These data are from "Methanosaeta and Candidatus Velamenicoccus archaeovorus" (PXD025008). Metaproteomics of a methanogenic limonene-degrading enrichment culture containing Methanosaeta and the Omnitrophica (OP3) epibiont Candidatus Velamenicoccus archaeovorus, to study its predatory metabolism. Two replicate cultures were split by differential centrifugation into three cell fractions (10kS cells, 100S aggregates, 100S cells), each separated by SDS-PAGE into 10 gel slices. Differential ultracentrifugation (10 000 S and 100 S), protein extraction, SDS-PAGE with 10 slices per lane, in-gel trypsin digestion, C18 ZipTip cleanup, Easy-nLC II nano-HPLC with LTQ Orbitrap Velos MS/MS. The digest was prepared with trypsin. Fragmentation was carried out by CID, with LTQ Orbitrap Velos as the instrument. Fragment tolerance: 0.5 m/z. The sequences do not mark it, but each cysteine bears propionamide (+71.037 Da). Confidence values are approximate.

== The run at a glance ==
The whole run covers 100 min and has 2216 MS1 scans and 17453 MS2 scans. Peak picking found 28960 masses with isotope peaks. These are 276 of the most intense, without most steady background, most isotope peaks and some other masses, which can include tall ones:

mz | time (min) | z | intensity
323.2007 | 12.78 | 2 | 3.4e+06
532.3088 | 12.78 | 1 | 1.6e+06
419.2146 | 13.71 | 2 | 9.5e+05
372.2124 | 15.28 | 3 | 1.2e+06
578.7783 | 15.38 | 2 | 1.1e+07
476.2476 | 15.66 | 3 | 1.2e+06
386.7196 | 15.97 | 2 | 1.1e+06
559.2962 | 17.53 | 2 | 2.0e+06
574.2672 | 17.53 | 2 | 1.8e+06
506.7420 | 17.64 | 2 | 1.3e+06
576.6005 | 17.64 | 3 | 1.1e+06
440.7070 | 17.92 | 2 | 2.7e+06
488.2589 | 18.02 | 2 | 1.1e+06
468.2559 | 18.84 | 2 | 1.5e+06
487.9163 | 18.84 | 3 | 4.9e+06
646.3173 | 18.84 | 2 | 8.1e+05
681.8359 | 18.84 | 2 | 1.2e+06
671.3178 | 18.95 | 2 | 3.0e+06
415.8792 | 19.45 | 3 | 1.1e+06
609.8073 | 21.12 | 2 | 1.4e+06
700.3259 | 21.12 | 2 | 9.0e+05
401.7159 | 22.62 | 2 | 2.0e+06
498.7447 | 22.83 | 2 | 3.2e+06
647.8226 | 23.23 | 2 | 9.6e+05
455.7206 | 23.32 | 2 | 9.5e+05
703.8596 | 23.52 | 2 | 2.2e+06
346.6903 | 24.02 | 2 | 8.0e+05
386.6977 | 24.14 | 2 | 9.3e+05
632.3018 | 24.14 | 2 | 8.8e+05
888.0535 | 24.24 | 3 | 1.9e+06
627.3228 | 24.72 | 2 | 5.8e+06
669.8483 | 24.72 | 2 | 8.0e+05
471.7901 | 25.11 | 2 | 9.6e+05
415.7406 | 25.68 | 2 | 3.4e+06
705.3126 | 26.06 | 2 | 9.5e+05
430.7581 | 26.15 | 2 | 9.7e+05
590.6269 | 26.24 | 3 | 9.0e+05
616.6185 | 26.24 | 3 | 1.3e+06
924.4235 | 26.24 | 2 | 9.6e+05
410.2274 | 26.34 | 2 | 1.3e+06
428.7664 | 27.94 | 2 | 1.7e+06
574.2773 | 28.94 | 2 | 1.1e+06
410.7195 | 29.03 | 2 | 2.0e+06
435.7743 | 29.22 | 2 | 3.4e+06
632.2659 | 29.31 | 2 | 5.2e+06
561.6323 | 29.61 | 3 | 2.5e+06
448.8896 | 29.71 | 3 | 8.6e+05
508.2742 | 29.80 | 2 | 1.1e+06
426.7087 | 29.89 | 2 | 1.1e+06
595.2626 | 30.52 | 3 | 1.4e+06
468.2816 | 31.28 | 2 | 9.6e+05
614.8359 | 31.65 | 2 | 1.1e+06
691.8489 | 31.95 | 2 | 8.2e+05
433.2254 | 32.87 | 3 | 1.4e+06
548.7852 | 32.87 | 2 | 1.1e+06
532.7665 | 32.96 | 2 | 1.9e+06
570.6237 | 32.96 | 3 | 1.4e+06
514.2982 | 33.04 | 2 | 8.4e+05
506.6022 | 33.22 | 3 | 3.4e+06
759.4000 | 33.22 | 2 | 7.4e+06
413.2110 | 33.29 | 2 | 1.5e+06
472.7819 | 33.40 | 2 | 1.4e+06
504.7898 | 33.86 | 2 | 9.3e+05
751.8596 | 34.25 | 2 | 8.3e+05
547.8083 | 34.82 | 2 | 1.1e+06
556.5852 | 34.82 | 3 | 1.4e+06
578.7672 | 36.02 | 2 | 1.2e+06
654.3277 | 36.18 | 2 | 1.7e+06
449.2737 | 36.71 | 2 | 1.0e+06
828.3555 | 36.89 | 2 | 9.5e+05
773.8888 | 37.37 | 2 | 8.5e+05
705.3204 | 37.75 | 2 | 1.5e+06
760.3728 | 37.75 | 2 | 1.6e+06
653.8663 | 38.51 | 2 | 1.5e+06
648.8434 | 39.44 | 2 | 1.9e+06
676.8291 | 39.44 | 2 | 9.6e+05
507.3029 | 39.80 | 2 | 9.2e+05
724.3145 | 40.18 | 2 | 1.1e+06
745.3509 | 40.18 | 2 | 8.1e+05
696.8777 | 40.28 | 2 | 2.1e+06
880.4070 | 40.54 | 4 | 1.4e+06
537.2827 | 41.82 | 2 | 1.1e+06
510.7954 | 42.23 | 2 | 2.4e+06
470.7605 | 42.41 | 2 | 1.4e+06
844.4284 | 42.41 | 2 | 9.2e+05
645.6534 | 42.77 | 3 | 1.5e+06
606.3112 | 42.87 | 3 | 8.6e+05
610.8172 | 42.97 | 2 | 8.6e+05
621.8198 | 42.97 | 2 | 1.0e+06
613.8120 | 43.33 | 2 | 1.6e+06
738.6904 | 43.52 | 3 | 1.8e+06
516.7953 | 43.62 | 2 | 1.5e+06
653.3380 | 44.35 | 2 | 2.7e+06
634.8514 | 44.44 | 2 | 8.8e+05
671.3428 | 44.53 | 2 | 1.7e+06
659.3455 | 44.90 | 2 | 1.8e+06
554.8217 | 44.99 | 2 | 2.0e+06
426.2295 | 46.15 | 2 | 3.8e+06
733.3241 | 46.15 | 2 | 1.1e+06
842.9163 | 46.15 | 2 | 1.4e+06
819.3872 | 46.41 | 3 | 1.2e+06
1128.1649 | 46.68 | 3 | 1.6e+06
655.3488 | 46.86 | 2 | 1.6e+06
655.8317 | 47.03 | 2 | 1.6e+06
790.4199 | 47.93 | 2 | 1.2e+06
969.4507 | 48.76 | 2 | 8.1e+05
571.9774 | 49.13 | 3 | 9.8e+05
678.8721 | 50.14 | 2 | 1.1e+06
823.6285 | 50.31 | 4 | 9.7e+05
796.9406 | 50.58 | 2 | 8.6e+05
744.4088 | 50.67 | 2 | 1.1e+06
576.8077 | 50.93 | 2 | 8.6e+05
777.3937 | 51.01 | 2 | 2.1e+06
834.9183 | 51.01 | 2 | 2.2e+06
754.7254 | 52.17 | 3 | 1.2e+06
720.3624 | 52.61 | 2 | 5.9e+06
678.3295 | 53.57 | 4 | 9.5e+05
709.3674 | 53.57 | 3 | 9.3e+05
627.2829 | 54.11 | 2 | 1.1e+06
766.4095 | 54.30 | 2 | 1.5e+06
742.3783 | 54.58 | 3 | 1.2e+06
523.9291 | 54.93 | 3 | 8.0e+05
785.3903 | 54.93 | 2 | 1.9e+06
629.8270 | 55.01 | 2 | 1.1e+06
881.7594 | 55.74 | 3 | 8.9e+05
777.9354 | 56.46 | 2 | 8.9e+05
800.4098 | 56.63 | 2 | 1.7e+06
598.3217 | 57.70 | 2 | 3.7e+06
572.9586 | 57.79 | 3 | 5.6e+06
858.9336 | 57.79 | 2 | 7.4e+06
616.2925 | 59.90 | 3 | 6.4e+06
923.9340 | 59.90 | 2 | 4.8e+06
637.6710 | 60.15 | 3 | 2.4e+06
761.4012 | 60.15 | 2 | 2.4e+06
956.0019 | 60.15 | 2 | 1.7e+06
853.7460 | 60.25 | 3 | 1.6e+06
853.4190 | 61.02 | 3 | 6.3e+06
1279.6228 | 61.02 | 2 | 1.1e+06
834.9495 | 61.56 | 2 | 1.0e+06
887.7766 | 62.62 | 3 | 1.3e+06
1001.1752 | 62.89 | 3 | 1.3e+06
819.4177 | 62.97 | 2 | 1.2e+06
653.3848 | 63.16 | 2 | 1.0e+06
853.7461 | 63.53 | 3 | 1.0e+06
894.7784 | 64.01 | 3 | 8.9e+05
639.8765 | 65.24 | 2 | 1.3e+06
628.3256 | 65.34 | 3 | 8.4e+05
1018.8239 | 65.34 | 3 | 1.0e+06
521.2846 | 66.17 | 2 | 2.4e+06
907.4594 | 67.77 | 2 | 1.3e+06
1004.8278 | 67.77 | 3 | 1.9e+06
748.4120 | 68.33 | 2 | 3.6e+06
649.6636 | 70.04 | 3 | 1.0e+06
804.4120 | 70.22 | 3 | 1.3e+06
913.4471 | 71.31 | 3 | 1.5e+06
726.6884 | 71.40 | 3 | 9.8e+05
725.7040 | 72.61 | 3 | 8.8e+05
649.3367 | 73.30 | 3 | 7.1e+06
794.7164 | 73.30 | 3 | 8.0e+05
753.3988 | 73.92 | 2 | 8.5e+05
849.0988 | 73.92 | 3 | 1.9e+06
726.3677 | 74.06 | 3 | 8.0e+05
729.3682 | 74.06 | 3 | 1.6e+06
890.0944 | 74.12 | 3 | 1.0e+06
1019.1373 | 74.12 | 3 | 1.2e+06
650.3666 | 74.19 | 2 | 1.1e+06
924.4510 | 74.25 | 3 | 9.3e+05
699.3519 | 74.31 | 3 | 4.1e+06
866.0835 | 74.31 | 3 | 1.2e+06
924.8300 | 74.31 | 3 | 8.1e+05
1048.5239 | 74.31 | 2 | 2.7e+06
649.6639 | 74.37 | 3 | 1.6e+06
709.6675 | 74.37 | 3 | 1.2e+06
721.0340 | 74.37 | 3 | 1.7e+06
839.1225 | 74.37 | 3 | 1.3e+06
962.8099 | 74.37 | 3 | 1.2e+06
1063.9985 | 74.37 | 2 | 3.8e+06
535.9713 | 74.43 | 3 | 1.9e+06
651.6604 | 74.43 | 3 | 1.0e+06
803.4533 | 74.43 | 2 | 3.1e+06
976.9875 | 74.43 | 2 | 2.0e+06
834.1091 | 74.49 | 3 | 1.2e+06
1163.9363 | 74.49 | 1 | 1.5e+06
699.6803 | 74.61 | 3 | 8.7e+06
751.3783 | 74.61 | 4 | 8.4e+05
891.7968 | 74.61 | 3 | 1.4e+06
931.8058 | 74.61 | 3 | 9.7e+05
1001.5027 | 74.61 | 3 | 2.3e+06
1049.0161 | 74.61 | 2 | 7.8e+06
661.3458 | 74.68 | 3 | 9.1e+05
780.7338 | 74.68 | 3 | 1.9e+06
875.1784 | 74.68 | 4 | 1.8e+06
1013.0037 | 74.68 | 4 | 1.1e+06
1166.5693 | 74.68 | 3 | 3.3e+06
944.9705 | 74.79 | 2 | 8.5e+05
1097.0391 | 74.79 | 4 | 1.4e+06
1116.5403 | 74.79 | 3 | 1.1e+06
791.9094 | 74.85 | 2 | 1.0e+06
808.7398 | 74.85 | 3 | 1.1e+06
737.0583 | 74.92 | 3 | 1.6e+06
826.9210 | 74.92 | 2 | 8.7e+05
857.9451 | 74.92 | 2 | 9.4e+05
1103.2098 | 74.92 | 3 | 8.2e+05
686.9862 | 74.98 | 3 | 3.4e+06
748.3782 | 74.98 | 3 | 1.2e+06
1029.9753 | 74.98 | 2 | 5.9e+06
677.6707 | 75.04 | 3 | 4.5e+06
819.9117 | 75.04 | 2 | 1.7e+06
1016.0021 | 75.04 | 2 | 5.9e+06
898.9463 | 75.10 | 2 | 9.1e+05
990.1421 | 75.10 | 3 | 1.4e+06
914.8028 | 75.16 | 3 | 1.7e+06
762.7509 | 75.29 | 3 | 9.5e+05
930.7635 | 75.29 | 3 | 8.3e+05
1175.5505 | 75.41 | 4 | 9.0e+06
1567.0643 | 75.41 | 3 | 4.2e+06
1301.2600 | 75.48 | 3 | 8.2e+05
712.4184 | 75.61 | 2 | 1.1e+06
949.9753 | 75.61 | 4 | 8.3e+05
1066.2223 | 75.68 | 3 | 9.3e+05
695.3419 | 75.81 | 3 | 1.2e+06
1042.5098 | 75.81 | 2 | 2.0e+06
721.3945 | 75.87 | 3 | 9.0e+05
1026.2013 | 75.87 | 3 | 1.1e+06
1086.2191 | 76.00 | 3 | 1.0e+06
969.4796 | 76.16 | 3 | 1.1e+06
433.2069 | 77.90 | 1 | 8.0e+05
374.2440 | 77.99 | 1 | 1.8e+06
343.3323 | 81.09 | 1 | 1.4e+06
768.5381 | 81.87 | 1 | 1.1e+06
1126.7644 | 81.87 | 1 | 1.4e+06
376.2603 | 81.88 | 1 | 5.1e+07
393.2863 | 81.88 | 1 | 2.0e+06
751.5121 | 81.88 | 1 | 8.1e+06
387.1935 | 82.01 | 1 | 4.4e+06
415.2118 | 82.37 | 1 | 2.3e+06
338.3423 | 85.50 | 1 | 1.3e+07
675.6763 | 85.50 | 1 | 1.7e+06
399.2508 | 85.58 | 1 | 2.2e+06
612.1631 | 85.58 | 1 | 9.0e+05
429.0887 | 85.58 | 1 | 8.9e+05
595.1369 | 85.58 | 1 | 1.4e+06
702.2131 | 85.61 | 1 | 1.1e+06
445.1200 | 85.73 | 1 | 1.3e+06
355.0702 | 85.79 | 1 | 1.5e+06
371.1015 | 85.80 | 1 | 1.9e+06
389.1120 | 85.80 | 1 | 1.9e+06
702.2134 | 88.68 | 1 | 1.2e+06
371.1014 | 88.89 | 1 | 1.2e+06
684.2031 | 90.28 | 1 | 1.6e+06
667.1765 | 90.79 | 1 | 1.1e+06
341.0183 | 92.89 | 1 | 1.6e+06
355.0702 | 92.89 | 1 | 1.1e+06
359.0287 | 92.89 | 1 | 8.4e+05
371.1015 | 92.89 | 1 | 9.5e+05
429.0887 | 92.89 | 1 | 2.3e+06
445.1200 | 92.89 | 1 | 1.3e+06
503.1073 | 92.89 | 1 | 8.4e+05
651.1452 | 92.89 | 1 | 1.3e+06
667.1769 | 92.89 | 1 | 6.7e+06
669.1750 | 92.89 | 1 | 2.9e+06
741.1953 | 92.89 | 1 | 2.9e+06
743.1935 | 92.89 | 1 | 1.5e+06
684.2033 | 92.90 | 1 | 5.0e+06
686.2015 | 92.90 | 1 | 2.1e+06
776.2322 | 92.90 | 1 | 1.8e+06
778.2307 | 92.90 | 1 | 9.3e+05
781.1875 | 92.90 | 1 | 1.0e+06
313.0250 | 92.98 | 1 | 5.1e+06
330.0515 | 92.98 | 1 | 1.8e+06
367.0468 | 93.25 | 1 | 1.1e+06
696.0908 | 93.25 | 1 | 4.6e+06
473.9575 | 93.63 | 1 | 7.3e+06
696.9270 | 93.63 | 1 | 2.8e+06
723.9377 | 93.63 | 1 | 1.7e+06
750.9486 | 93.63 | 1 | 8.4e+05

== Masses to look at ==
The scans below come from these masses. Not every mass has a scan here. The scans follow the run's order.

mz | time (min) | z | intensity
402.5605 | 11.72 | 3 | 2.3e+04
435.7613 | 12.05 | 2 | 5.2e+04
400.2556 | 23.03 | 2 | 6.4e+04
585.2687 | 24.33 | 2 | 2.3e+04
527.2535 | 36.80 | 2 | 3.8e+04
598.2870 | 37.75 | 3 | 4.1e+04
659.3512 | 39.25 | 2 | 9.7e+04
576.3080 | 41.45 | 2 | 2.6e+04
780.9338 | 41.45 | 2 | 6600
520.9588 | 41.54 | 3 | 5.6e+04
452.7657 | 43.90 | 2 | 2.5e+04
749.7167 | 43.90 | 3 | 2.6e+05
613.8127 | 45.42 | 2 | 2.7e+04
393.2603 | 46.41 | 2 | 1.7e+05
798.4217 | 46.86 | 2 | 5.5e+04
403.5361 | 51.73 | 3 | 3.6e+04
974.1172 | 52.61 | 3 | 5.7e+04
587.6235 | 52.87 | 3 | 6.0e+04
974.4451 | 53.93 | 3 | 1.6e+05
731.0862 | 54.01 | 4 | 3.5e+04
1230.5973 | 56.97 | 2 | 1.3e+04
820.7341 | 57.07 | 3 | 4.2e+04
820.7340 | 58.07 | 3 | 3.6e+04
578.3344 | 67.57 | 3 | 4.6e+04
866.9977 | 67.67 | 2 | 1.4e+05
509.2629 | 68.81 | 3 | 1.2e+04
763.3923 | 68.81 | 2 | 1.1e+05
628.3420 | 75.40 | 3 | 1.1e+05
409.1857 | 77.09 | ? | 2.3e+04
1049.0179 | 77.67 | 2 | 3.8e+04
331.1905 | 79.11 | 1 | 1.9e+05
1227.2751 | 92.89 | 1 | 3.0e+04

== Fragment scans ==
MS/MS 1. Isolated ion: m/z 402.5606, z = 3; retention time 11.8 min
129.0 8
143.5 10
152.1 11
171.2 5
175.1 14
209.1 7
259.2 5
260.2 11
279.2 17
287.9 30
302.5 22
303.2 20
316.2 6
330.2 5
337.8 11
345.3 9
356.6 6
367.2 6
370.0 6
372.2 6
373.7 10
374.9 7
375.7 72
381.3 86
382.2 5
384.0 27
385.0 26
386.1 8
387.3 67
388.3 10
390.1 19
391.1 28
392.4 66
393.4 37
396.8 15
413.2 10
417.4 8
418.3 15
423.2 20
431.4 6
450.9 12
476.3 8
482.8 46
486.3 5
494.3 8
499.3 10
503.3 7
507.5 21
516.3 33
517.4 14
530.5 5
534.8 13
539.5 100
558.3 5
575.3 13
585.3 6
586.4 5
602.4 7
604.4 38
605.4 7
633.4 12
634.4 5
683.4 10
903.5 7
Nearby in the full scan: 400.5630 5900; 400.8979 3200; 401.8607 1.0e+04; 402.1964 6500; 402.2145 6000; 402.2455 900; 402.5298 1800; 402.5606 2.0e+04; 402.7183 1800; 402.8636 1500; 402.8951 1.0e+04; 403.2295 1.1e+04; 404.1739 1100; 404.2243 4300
Annotated peaks:
y1+	175.1
y4++	259.2
y2+	303.2
b7++	345.3
precursor-H2O+++	396.8
y3+	418.3
y9++	482.8
b5-NH3+	486.3
y4-H2O+	499.3
b5+	503.3
b10-H2O++	507.5
b10++	516.3
y4+	517.4
y10++	539.5
b6-NH3+	585.3
b6+	602.4
y5+	604.4
y5+ isotope	605.4
b9+	903.5
Putative peptide: KLGM[Oxidation]GVSVDKR [almost certain, 99%]

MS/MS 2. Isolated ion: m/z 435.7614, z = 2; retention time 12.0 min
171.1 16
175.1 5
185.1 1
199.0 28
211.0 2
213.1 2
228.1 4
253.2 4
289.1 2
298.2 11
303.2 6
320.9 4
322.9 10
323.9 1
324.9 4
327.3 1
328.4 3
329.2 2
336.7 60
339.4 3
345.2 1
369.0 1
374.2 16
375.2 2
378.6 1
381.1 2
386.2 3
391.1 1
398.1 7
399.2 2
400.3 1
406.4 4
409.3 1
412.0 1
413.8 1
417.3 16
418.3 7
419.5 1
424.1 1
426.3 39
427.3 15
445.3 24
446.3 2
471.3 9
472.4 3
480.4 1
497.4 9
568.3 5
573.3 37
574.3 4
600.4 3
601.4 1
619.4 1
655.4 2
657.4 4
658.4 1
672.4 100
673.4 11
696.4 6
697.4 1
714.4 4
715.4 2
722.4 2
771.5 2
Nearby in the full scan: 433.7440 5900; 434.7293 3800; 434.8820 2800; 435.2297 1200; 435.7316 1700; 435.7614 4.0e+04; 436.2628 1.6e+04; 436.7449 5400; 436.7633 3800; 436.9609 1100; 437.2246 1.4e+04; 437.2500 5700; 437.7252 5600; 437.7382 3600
Annotated peaks:
a2+	171.1
y1+	175.1
b2+	199.0
b3+	298.2
y2+	303.2
y6++	336.7
y3+	374.2
y3+ isotope	375.2
y7++	386.2
b4+	426.3
b4+ isotope	427.3
y4+	445.3
y4+ isotope	446.3
b5+	497.4
b6+	568.3
y5+	573.3
y5+ isotope	574.3
y6-NH3+	655.4
y6+	672.4
y6+ isotope	673.4
b7+	696.4
b7+ isotope	697.4
Putative peptide: VVVQAAQR [almost certain, 99%]

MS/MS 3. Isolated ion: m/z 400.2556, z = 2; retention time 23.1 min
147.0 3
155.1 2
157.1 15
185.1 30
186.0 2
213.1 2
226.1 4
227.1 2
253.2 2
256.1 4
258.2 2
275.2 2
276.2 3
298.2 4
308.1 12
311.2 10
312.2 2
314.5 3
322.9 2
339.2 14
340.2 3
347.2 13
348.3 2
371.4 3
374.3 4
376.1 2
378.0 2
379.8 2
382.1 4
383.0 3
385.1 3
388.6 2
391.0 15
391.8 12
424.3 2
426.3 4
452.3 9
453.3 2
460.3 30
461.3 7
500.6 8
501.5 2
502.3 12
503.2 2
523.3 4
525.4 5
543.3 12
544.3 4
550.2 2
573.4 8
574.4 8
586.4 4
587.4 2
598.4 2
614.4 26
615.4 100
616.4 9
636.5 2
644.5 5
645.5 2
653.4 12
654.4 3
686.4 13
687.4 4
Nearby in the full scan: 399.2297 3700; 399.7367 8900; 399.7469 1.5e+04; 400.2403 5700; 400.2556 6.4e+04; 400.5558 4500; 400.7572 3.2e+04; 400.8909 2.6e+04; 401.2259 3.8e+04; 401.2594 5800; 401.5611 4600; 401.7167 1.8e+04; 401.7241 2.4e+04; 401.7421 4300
Annotated peaks:
y1+	147.0
a2+	157.1
b2+	185.1
y2+	275.2
b3+	298.2
y5++	308.1
y3+	374.3
b4+	426.3
y4+	502.3
y4+ isotope	503.2
b5+	525.4
y5+	615.4
y5+ isotope	616.4
b6+	653.4
b6+ isotope	654.4
y6+	686.4
y6+ isotope	687.4
Putative peptide: LALQVQK [almost certain, 99%]

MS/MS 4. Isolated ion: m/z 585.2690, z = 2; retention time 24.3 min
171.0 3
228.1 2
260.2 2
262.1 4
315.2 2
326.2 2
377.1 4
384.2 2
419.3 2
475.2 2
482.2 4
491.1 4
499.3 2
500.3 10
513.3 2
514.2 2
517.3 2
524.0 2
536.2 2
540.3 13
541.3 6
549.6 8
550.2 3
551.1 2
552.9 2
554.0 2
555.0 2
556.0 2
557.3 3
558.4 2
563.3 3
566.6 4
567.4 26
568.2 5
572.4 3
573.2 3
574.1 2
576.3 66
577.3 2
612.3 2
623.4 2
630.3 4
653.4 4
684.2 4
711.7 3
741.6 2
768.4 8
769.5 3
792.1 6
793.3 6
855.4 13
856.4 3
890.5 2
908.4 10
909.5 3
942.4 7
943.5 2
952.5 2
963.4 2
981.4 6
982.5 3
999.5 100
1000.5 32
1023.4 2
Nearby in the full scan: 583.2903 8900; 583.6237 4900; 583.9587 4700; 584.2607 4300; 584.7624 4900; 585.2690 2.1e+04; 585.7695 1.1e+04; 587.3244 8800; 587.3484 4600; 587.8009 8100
Annotated peaks:
b2+	171.0
y2+	262.1
y3+	377.1
b5-H2O+	384.2
y9++	500.3
y4+	540.3
y10++	549.6
precursor-H2O++	576.3
b7+	630.3
y5+	653.4
y6+	768.4
y6+ isotope	769.5
b8+	793.3
y7+	855.4
y7+ isotope	856.4
b9+	908.4
b9+ isotope	909.5
y8+	942.4
y8+ isotope	943.5
y9-H2O+	981.4
y9+	999.5
y9+ isotope	1000.5
b10+	1023.4
Putative peptide: AVGSSDIYDDK [almost certain, 99%]

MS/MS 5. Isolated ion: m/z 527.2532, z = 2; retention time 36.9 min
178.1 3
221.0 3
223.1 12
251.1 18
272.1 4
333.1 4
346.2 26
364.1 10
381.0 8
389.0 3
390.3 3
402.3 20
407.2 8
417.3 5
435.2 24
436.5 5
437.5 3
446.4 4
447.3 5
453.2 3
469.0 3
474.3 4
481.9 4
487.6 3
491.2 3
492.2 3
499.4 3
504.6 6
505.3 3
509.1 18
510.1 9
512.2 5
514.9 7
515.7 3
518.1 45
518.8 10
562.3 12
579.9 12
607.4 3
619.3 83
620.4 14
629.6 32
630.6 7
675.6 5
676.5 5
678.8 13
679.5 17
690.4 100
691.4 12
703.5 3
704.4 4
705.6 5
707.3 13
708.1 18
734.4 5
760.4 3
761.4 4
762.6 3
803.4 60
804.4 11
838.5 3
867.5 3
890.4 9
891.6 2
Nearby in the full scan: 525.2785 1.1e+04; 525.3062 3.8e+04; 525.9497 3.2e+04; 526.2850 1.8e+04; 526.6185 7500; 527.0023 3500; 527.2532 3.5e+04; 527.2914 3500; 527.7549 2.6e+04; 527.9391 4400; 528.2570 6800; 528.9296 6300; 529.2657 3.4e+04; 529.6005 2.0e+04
Annotated peaks:
a2+	223.1
b2+	251.1
y2+	333.1
b3-H2O+	346.2
b3+	364.1
y7++	402.3
a4+	407.2
b4+	435.2
y3+	447.3
b5-H2O+	474.3
b5+	492.2
precursor-H2O++	518.1
y4+	562.3
b6+	607.4
y5+	619.3
y5+ isotope	620.4
y6+	690.4
y6+ isotope	691.4
y7+	803.4
y7+ isotope	804.4
y8+	890.4
y8+ isotope	891.6
Putative peptide: YSIAGN[Deamidated]NWK [highly likely, 95%]

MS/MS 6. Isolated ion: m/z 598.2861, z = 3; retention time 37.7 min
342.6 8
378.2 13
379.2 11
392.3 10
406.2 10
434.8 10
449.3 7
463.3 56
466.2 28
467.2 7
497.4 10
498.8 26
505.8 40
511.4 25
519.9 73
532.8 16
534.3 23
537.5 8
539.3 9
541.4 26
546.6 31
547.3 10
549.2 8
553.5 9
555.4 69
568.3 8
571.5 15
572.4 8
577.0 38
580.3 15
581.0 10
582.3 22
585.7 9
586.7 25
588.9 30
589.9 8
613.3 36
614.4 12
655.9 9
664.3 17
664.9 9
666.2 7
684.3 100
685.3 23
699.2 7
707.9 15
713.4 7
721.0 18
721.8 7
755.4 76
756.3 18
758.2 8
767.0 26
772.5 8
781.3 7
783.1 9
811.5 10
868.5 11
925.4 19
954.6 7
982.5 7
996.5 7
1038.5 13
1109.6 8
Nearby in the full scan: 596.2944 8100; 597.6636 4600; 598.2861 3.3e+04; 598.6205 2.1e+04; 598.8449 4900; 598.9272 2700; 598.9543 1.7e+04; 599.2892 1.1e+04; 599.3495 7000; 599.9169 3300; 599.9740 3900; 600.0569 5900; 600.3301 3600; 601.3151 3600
Annotated peaks:
y6++	342.6
y7++	378.2
y3+	379.2
b7++	406.2
y8++	434.8
y4-NH3+	449.3
b8++	463.3
y4+	466.2
y4+ isotope	467.2
b9++	519.9
b10++	555.4
y5+	613.3
y5+ isotope	614.4
b12++	664.3
y6-H2O+	666.2
y6+	684.3
y6+ isotope	685.3
b13++	707.9
y7+	755.4
y7+ isotope	756.3
y14++	767.0
b14-H2O++	772.5
b14++	781.3
b7+	811.5
y8+	868.5
b8+	925.4
y9+	982.5
b9+	1038.5
b10+	1109.6
Putative peptide: LM[Oxidation]GEHNINIAAM[Oxidation]SFGR [almost certain, 99%]

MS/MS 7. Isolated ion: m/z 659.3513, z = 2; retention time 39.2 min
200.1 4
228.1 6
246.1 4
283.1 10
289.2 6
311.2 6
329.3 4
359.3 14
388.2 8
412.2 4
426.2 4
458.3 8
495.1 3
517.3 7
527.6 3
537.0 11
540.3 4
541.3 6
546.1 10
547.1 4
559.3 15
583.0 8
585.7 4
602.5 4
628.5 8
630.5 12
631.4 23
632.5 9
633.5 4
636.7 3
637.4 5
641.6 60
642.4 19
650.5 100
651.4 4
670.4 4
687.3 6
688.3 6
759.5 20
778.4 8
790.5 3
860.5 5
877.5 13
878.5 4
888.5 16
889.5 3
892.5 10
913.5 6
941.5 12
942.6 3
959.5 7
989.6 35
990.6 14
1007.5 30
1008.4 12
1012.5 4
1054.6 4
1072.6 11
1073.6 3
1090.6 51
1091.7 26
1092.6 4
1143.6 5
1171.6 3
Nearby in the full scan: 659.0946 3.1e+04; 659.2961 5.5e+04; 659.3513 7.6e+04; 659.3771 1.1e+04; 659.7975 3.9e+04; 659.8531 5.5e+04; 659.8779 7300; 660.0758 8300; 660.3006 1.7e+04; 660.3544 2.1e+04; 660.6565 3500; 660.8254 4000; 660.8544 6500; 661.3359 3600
Annotated peaks:
y2+	246.1
b3-H2O+	311.2
b3+	329.3
y3+	359.3
b4-H2O+	412.2
y4+	458.3
b5-H2O+	541.3
y10++	546.1
b5+ or y5+	559.3
y11++	602.5
y6+	630.5
precursor-H2O++	650.5
b6-H2O+	670.4
b6+	688.3
y7+	759.5
b8+	860.5
y8+	888.5
y8+ isotope	889.5
b9-H2O+	941.5
b9+	959.5
y9+	989.6
y9+ isotope	990.6
b10-H2O+	1054.6
b10+	1072.6
y10+	1090.6
y10+ isotope	1091.7
b11+	1143.6
Putative peptide: NLTTEEATVLAR [almost certain, 99%]

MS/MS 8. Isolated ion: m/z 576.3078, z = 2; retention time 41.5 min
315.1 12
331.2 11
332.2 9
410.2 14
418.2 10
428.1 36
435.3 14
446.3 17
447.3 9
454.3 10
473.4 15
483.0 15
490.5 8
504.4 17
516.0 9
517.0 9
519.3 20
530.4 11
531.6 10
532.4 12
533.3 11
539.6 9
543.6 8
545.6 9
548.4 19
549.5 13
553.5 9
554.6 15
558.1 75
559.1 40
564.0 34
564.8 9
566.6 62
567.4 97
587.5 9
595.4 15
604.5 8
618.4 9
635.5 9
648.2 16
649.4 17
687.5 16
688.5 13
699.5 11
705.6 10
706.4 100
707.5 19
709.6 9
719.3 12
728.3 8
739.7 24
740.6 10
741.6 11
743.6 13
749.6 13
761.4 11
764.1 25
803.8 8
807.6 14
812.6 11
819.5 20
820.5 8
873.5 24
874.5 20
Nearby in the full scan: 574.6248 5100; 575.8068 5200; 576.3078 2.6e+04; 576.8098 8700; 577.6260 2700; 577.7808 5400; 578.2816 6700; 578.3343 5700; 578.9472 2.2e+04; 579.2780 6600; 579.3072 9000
Annotated peaks:
y3+	435.3
b5+	446.3
y4+	548.4
precursor-H2O++	567.4
y5+	649.4
y6+	706.4
y6+ isotope	707.5
y7+	819.5
y7+ isotope	820.5
Putative peptide: SGSTIGTLLM[Oxidation]R [almost certain, 99%]

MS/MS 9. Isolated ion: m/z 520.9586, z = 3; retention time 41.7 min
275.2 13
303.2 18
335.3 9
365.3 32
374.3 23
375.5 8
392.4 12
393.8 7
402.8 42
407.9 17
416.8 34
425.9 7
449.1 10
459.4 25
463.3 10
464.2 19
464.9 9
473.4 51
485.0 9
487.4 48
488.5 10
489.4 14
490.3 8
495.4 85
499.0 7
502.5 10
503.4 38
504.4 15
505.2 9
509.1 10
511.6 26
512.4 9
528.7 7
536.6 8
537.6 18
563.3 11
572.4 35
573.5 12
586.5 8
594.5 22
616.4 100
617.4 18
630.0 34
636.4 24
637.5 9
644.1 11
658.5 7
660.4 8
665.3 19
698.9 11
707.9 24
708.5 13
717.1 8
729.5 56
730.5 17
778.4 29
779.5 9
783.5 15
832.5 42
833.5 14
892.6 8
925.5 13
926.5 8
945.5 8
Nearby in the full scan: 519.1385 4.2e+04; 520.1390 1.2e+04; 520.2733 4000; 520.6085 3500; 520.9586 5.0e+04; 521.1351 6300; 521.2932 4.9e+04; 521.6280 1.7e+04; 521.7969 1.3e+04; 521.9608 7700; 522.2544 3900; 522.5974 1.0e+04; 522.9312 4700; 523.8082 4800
Annotated peaks:
y3+	303.2
b7++	335.3
y7++	365.3
y4+	374.3
b8-H2O++	407.9
b8++	416.8
b9++	473.4
y5+	487.4
y5+ isotope	488.5
y9++	495.4
b10-H2O++	528.7
b6+	572.4
b6+ isotope	573.5
b11++	594.5
y6+	616.4
y6+ isotope	617.4
b12++	630.0
b13++	658.5
y13++	660.4
b14++	707.9
y7+	729.5
y7+ isotope	730.5
b8+	832.5
b8+ isotope	833.5
y8+	892.6
b9+	945.5
Putative peptide: IKGEGSPYLEIAGVK [almost certain, 99%]

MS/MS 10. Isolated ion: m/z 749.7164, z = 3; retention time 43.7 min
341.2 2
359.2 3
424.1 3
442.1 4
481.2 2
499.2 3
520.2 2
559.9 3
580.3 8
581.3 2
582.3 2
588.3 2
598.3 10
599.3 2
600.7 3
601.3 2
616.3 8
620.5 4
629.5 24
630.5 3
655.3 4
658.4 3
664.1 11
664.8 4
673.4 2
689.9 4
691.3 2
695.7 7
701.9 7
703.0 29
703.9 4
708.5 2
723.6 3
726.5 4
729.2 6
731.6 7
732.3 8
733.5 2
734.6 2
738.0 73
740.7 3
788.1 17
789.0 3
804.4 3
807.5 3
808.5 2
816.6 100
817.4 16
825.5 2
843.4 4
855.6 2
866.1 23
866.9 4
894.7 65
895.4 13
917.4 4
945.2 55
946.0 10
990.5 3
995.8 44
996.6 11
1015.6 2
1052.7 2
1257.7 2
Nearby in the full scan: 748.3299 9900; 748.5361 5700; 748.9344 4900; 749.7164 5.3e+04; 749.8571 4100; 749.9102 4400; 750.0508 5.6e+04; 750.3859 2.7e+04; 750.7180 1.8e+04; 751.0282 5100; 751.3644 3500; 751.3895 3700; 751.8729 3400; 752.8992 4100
Annotated peaks:
b4-H2O+	341.2
b4+	359.2
y6+	520.2
b7-H2O+	598.3
b7-H2O+ isotope	599.3
y13++	600.7
y14++	629.5
b8-H2O+	655.3
y22+++	664.1
b8+	673.4
y15++	703.0
b9-H2O+	726.5
y17++	788.1
y18++	816.6
b10+	843.4
y19++	866.1
y20++	894.7
y21++	945.2
b11+	990.5
y22++	995.8
y14+	1257.7
Putative peptide: SGLTTGVGAVFGGQSGTHITSGGAK [almost certain, 99%]

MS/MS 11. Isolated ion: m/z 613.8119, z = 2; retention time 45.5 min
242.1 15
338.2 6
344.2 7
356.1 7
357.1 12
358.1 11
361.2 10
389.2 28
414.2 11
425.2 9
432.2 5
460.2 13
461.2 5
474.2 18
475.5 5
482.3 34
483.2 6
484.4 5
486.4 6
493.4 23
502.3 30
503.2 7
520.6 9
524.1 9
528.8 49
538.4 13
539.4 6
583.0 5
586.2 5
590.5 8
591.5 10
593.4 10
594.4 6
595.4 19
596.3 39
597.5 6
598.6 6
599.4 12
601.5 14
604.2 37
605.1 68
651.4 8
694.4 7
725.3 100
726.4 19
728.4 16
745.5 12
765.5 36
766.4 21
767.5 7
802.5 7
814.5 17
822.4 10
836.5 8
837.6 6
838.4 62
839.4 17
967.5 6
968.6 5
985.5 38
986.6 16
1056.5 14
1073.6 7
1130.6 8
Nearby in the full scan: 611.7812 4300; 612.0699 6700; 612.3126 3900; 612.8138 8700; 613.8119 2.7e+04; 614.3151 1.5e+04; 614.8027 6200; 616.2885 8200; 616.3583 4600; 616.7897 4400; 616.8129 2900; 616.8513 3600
Annotated peaks:
b3+	242.1
y2+	338.2
a4+	361.2
b4+	389.2
y3+	425.2
y4+	482.3
y4+ isotope	483.2
y8++	493.4
b5+	502.3
b5+ isotope	503.2
y9++	528.8
y5-H2O+	593.4
b6-NH3+	599.4
precursor-H2O++	605.1
y6+	725.3
y6+ isotope	726.4
b7-NH3+	728.4
b7+	745.5
b8+	802.5
y7+	838.4
y7+ isotope	839.4
y8-H2O+	967.5
y8+	985.5
y8+ isotope	986.6
y9+	1056.5
Putative peptide: GLAFINEGSYR [almost certain, 99%]

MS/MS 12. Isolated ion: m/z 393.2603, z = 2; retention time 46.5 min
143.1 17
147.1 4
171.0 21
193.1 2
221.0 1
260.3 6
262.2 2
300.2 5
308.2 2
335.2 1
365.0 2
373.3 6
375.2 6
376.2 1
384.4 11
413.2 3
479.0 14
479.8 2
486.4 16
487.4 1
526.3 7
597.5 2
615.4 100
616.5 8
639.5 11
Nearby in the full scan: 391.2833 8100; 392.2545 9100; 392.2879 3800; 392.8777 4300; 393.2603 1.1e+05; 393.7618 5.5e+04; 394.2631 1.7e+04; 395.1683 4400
Annotated peaks:
a2+	143.1
y1+	147.1
b2+	171.0
y2+	260.3
b3+	300.2
y3+	373.3
precursor-H2O++	384.4
b4+	413.2
y4+	486.4
y4+ isotope	487.4
b5+	526.3
y5+	615.4
y5+ isotope	616.5
b6+	639.5
Putative peptide: LGELLIK [about even, 45%] or GLELILK [less likely, 20%] or GLELLIK [less likely, 15%] or none of these [less likely, 20%]

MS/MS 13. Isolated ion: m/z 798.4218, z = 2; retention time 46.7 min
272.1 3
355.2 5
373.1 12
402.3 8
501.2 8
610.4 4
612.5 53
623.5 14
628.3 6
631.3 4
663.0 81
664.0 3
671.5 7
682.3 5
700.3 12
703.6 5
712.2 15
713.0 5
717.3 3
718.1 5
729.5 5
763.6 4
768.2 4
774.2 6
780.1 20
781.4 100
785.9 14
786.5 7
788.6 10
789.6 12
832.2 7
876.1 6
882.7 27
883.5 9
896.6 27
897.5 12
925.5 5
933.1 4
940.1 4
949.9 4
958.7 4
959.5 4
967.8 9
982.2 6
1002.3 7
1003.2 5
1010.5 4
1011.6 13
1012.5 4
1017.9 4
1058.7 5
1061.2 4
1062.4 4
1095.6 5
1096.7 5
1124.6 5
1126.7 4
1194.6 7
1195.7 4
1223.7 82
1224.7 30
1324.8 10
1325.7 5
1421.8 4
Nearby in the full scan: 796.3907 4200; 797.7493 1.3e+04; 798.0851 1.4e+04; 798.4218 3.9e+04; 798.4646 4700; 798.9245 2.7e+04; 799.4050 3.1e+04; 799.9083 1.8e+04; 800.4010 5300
Annotated peaks:
b3+	272.1
b4-H2O+	355.2
b4+	373.1
y3+	402.3
y4+	501.2
y11++	612.5
y12++	663.0
y6+	671.5
b7-H2O+	682.3
b7+	700.3
y13++	712.2
y7-H2O+	781.4
precursor-H2O++	789.6
y8+	896.6
y8+ isotope	897.5
b9+	925.5
y9+	1011.6
y9+ isotope	1012.5
b11+	1095.6
y10+	1126.7
b12+	1194.6
b12+ isotope	1195.7
y11+	1223.7
y11+ isotope	1224.7
y12+	1324.8
y12+ isotope	1325.7
b14+	1421.8
Putative peptide: TAVTPDDPQGLVNLR [almost certain, 99%]

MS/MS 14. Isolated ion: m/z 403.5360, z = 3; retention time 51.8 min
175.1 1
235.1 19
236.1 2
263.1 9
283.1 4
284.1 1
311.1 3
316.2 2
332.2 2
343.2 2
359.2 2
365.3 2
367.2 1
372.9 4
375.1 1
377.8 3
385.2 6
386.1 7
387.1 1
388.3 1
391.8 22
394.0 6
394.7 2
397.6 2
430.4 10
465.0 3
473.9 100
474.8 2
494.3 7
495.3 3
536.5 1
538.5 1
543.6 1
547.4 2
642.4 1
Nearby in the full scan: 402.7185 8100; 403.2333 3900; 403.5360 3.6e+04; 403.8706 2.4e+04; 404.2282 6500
Annotated peaks:
a2+	235.1
b2+	263.1
y6++	372.9
y7++	430.4
y8++	473.9
Putative peptide: DFSDIYHLAK [almost certain, 99%]

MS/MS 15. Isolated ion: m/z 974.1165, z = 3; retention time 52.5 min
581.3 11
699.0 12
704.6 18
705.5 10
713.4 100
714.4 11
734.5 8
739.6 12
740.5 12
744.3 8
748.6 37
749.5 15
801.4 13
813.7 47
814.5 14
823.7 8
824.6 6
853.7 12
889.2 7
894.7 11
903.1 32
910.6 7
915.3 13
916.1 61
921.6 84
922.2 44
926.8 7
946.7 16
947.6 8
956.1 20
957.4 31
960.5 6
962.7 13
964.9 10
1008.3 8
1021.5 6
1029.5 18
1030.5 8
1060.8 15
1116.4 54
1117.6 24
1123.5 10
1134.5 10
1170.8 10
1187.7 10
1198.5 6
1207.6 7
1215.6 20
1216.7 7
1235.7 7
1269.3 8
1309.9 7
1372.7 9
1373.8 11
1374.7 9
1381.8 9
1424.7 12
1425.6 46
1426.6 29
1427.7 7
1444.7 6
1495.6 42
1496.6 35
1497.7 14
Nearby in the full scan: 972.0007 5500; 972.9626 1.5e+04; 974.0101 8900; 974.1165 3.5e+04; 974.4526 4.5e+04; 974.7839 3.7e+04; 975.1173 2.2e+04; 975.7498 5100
Annotated peaks:
y4+	581.3
y12++	713.4
y5+	744.3
b13++ or y13++	748.6
y6+	801.4
b15++ or y15-H2O++	853.7
b16++	903.1
y7+	915.3
y23+++	921.6
b17++	946.7
y8+	1029.5
y8+ isotope	1030.5
b19++	1060.8
y9+	1116.4
y9+ isotope	1117.6
y19++	1123.5
b21++	1170.8
y20++	1187.7
y10-NH3+	1198.5
y10+	1215.6
y10+ isotope	1216.7
y21++	1269.3
y23-H2O++	1372.7
b24++	1373.8
y23++	1381.8
b12+	1424.7
y12+	1425.6
y12+ isotope	1426.6
b13+	1495.6
Putative peptide: ASPQYEDDYKNIAPLVSNNGYDYQR [almost certain, 99%]

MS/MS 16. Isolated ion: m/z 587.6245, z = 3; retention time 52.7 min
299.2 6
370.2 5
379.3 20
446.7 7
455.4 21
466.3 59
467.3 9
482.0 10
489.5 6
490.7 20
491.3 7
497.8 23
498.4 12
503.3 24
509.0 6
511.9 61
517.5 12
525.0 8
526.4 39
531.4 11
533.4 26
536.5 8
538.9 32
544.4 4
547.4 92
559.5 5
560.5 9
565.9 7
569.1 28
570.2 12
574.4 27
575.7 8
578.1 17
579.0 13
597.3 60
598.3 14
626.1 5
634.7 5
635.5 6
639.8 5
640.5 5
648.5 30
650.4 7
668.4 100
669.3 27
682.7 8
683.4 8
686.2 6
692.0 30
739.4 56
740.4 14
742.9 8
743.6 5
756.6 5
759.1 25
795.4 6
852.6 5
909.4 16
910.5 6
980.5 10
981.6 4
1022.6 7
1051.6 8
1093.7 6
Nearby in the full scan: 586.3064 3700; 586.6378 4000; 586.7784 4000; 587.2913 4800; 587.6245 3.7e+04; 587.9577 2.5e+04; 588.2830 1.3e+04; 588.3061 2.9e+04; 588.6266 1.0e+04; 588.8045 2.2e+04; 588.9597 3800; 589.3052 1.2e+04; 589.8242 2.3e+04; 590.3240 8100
Against scan 6, the neutral mass is about 31.98 Da lighter. Shared peaks include that scan's y3+ and y4+. Moved by the same mass, divided by the ion's charge: that scan's b12++ to 648.5, b13++ to 692.0.
Annotated peaks:
y5++	299.2
y7++	370.2
y3+	379.3
b8++	455.4
y4+	466.3
y4+ isotope	467.3
b9++	511.9
y10-H2O++	531.4
b10++	547.4
y5+	597.3
y5+ isotope	598.3
b12++	648.5
y6-H2O+	650.4
y6+	668.4
y6+ isotope	669.3
b13++	692.0
y7+	739.4
y7+ isotope	740.4
y14++	759.1
b7+	795.4
y8+	852.6
b8+	909.4
b8+ isotope	910.5
b9+	1022.6
b10+	1093.7
Putative peptide: LMGEHNINIAAMSFGR [almost certain, 99%]

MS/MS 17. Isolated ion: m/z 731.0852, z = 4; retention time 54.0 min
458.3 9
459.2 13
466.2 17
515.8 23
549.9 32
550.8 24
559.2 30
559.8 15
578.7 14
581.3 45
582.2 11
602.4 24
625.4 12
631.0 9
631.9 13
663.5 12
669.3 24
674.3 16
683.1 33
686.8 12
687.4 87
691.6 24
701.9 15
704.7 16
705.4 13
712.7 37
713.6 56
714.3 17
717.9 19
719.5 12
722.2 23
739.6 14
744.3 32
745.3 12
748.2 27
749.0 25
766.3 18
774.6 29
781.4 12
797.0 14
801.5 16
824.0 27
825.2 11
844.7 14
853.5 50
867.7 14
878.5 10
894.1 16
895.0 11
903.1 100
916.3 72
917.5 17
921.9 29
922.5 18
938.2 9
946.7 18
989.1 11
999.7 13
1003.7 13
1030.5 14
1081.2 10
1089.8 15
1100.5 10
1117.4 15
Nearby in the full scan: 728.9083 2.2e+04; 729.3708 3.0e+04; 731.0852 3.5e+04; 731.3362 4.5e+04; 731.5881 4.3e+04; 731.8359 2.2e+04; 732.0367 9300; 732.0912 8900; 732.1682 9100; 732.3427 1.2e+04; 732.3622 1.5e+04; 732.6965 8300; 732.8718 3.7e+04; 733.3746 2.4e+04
Against scan 15, the neutral mass is about 0.98 Da heavier. The peaks in common include that scan's b16++, b17++, y4+, y5+ and y6+.
Annotated peaks:
y3+	466.2
y9++	559.2
y4+	581.3
y4+ isotope	582.2
b12++	712.7
y5+	744.3
y5+ isotope	745.3
b13++	748.2
b14++ or y14-H2O++	797.0
y6+	801.5
b15++	853.5
b16++	903.1
y7+	916.3
b17++	946.7
b18++	1003.7
y8+	1030.5
b20++	1089.8
y9+	1117.4
Putative peptide: ASPQYEDDYKNIAPLVSNN[Deamidated]GYDYQR [highly likely, 85%] or ASPQYEDDYKNIAPLVSN[Deamidated]NGYDYQR [less likely, 10%]
The fragments leave the site open.

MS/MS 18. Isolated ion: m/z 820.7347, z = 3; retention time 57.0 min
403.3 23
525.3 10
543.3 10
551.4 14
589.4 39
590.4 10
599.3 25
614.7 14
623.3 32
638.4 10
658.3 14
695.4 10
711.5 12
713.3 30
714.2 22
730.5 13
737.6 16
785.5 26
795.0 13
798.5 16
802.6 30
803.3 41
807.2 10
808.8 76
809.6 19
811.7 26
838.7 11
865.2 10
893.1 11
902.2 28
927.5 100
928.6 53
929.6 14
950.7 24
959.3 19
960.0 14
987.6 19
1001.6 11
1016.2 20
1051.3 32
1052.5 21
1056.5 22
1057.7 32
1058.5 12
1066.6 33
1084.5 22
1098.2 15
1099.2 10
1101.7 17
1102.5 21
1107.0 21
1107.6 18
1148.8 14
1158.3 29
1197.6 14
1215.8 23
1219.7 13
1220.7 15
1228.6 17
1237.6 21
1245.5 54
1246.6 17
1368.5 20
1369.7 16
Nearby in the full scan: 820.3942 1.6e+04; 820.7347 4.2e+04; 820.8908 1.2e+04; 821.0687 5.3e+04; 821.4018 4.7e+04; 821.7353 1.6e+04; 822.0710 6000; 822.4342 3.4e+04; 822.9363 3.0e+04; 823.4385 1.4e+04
Annotated peaks:
b6-H2O+	525.3
b6+	543.3
y9++	551.4
b13-H2O++	599.3
y11++	623.3
y5+	638.4
b7+	658.3
y13++	730.5
b16++	737.6
y6+	785.5
b18++	838.7
y17++	902.2
y8+	987.6
b11+	1001.6
y19++	1016.2
y20-H2O++	1057.7
y20++	1066.6
y9-NH3+ or b12-H2O+	1084.5
b22-H2O++	1098.2
y9+	1101.7
b12+	1102.5
b22++ or y21-H2O++	1107.0
b13-H2O+	1197.6
b13+	1215.8
y11-NH3+	1228.6
y11+	1245.5
y11+ isotope	1246.6
Putative peptide: AGTVTLDGTGQTISGNN[Deamidated]SFYNLTK [highly likely, 85%] or AGTVTLDGTGQTISGN[Deamidated]NSFYNLTK [less likely, 10%]
The fragments leave the site open.

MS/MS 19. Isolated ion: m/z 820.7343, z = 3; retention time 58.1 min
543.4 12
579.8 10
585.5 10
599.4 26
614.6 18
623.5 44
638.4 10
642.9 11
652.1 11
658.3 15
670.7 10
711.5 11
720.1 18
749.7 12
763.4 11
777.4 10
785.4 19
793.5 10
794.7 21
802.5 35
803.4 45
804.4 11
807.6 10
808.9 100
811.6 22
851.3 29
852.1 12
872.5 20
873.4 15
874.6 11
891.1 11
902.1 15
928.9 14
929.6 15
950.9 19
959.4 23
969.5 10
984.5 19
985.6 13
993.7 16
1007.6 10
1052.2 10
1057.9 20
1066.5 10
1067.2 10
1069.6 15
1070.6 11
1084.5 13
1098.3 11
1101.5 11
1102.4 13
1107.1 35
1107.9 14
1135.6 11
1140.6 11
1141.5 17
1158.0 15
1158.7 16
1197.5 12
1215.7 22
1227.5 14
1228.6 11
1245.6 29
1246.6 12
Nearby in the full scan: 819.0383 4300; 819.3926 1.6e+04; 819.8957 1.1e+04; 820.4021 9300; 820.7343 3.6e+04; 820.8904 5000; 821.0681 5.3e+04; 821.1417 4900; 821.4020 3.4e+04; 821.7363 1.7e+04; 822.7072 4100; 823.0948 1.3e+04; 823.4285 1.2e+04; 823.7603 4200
The same precursor as scan 18. A modification may sit on another residue here, which would move the fragments between the two sites. The peaks in common include that scan's b13+, y5+, y6+, y9+, y11+, y11++, y17++ and y20++.
Annotated peaks:
b6+	543.4
y11++	623.5
y5+	638.4
b14++	652.1
b7+	658.3
y6+	785.4
y7+	872.5
y17++	902.1
y18++	959.4
y8-NH3+	969.5
b11-NH3+ or b20-H2O++	984.5
b20++	993.7
y20++	1066.5
y9+	1101.5
b22++	1107.1
y10-H2O+	1140.6
y10-NH3+	1141.5
b13+	1215.7
y11+	1245.6
y11+ isotope	1246.6
Putative peptide: AGTVTLDGTGQTISGN[Deamidated]NSFYNLTK [about even, 50%] or AGTVTLDGTGQTISGNN[Deamidated]SFYNLTK [about even, 40%]
The fragments leave the site open.

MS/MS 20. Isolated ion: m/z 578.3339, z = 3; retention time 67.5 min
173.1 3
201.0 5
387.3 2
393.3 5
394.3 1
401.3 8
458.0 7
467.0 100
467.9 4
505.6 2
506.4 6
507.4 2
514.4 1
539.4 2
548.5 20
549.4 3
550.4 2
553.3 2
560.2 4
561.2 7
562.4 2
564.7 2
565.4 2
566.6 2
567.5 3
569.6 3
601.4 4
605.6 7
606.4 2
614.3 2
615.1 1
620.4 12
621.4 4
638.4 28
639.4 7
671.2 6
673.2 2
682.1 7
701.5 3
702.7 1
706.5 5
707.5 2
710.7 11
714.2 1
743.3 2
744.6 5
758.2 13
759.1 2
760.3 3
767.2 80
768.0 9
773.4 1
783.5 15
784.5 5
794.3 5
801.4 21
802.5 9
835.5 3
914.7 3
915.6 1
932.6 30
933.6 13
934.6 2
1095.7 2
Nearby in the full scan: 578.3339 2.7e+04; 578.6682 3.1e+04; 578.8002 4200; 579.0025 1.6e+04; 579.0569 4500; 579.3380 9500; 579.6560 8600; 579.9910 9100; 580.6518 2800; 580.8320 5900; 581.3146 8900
Annotated peaks:
a2+	173.1
b2+	201.0
y3+	393.3
y3+ isotope	394.3
b8++	401.3
y8-H2O++	458.0
y8++	467.0
y4+	506.4
y4+ isotope	507.4
y9++	548.5
b6+	567.5
b7-H2O+	620.4
b7-H2O+ isotope	621.4
b7+	638.4
b7+ isotope	639.4
b13++	671.2
y12++	682.1
y13-H2O++	701.5
y6+	706.5
y6+ isotope	707.5
y13++	710.7
b14++	744.6
y14-H2O++	758.2
y14++	767.2
b8-H2O+	783.5
b8-H2O+ isotope	784.5
b8+	801.4
b8+ isotope	802.5
y7+	835.5
y8+	932.6
y8+ isotope	933.6
y9+	1095.7
Putative peptide: TVLGPVAYPETVLFVK [almost certain, 99%]

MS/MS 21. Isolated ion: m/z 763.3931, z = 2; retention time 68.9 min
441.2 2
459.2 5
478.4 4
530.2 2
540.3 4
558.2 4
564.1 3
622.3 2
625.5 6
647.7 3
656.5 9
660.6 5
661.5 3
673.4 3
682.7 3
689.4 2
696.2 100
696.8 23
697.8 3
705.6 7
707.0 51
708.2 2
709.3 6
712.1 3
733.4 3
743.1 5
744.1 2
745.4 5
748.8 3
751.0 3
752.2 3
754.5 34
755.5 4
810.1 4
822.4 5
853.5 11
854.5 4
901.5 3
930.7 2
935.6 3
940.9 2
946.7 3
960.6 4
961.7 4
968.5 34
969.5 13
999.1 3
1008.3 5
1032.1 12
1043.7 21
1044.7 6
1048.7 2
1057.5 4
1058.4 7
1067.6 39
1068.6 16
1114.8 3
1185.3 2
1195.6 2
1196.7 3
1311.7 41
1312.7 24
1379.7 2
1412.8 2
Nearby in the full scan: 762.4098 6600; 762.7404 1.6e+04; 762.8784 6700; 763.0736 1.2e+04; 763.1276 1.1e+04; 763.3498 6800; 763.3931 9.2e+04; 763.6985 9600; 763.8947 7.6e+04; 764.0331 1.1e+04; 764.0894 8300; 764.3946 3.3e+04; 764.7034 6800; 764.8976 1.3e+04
Annotated peaks:
b4-H2O+	441.2
b4+	459.2
y4+	478.4
a5+	530.2
b5-H2O+	540.3
y5+	625.5
y11++	656.5
b6+	673.4
y12++	707.0
y7+	853.5
y7+ isotope	854.5
b8+	901.5
y8+	968.5
y8+ isotope	969.5
y9+	1067.6
y9+ isotope	1068.6
b10+	1195.6
y10+	1196.7
y11+	1311.7
y11+ isotope	1312.7
b12+	1379.7
y12+	1412.8
Putative peptide: ITN[Deamidated]EVDVEFFALK [almost certain, 99%]

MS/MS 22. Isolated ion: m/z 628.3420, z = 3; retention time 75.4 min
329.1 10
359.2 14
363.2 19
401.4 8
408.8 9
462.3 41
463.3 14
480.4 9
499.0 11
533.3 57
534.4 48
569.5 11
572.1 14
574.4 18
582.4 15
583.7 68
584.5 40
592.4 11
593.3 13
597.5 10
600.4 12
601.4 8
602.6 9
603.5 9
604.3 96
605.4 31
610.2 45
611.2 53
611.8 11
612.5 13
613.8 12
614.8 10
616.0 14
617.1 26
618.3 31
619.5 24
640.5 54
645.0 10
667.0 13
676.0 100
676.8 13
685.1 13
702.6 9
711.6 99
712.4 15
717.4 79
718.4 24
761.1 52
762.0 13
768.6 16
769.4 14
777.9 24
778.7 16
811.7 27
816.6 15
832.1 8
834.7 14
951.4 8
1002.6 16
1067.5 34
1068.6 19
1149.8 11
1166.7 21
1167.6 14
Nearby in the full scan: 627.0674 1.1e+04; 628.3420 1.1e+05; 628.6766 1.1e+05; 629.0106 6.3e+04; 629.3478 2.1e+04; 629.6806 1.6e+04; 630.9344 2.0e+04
Annotated peaks:
b3+	329.1
y7++	359.2
y3+	363.2
y8++	408.8
y4+	462.3
y4+ isotope	463.3
b9++	499.0
y5+	533.3
b11++	583.7
y6+	604.3
y6+ isotope	605.4
y12++	616.0
b12++	640.5
b13-H2O++	667.0
b13++	676.0
b14-H2O++	702.6
b14++	711.6
y7+	717.4
y7+ isotope	718.4
b15++	761.1
y15++	777.9
b16++	811.7
y8+	816.6
y16++	834.7
y10+	1002.6
b10+	1067.5
b10+ isotope	1068.6
b11+	1166.7
b11+ isotope	1167.6
Putative peptide: TNLPLNDIDAVLAAVTDK [almost certain, 99%]

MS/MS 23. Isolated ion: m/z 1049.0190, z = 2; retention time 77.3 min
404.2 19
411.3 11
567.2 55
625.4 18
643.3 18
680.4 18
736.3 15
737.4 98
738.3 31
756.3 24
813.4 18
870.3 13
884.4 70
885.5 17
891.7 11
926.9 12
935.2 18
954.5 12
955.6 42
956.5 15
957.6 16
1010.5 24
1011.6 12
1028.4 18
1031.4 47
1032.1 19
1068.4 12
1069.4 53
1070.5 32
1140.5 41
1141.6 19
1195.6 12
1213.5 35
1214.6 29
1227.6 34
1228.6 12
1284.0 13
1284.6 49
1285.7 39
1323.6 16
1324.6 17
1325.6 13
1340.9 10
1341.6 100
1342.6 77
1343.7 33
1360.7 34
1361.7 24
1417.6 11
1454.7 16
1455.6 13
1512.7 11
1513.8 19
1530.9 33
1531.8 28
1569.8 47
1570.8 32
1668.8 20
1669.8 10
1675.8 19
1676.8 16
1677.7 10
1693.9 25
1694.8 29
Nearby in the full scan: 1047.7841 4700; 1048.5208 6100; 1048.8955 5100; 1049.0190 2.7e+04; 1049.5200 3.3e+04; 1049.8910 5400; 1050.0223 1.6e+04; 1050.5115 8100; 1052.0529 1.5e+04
Annotated peaks: no ion series assigned
Putative peptide: unassigned

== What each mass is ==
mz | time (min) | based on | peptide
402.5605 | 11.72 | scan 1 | KLGM[Oxidation]GVSVDKR
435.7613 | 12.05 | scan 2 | VVVQAAQR
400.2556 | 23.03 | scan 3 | LALQVQK
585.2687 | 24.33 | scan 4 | AVGSSDIYDDK
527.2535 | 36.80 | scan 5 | YSIAGN[Deamidated]NWK
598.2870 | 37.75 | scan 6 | LM[Oxidation]GEHNINIAAM[Oxidation]SFGR
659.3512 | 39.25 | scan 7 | NLTTEEATVLAR
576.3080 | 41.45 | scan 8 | SGSTIGTLLM[Oxidation]R
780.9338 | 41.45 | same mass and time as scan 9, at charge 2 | IKGEGSPYLEIAGVK
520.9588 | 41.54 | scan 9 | IKGEGSPYLEIAGVK
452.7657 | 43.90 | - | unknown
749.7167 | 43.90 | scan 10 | SGLTTGVGAVFGGQSGTHITSGGAK
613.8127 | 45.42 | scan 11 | GLAFINEGSYR
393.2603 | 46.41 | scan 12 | LGELLIK (only a guess)
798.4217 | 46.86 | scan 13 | TAVTPDDPQGLVNLR
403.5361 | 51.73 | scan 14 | DFSDIYHLAK
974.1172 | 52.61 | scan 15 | ASPQYEDDYKNIAPLVSNNGYDYQR
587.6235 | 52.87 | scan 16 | LMGEHNINIAAMSFGR
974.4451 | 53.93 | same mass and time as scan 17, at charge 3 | ASPQYEDDYKNIAPLVSNN[Deamidated]GYDYQR (site uncertain)
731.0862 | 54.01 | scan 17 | ASPQYEDDYKNIAPLVSNN[Deamidated]GYDYQR (site uncertain)
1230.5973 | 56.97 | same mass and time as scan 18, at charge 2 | AGTVTLDGTGQTISGNN[Deamidated]SFYNLTK (site uncertain)
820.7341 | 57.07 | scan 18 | AGTVTLDGTGQTISGNN[Deamidated]SFYNLTK (site uncertain)
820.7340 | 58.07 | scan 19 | AGTVTLDGTGQTISGN[Deamidated]NSFYNLTK (site uncertain)
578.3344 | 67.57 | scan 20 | TVLGPVAYPETVLFVK
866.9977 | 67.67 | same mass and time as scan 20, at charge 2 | TVLGPVAYPETVLFVK
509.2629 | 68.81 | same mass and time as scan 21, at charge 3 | ITN[Deamidated]EVDVEFFALK
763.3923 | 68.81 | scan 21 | ITN[Deamidated]EVDVEFFALK
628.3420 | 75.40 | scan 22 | TNLPLNDIDAVLAAVTDK
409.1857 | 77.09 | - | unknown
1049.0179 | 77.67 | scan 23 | unknown
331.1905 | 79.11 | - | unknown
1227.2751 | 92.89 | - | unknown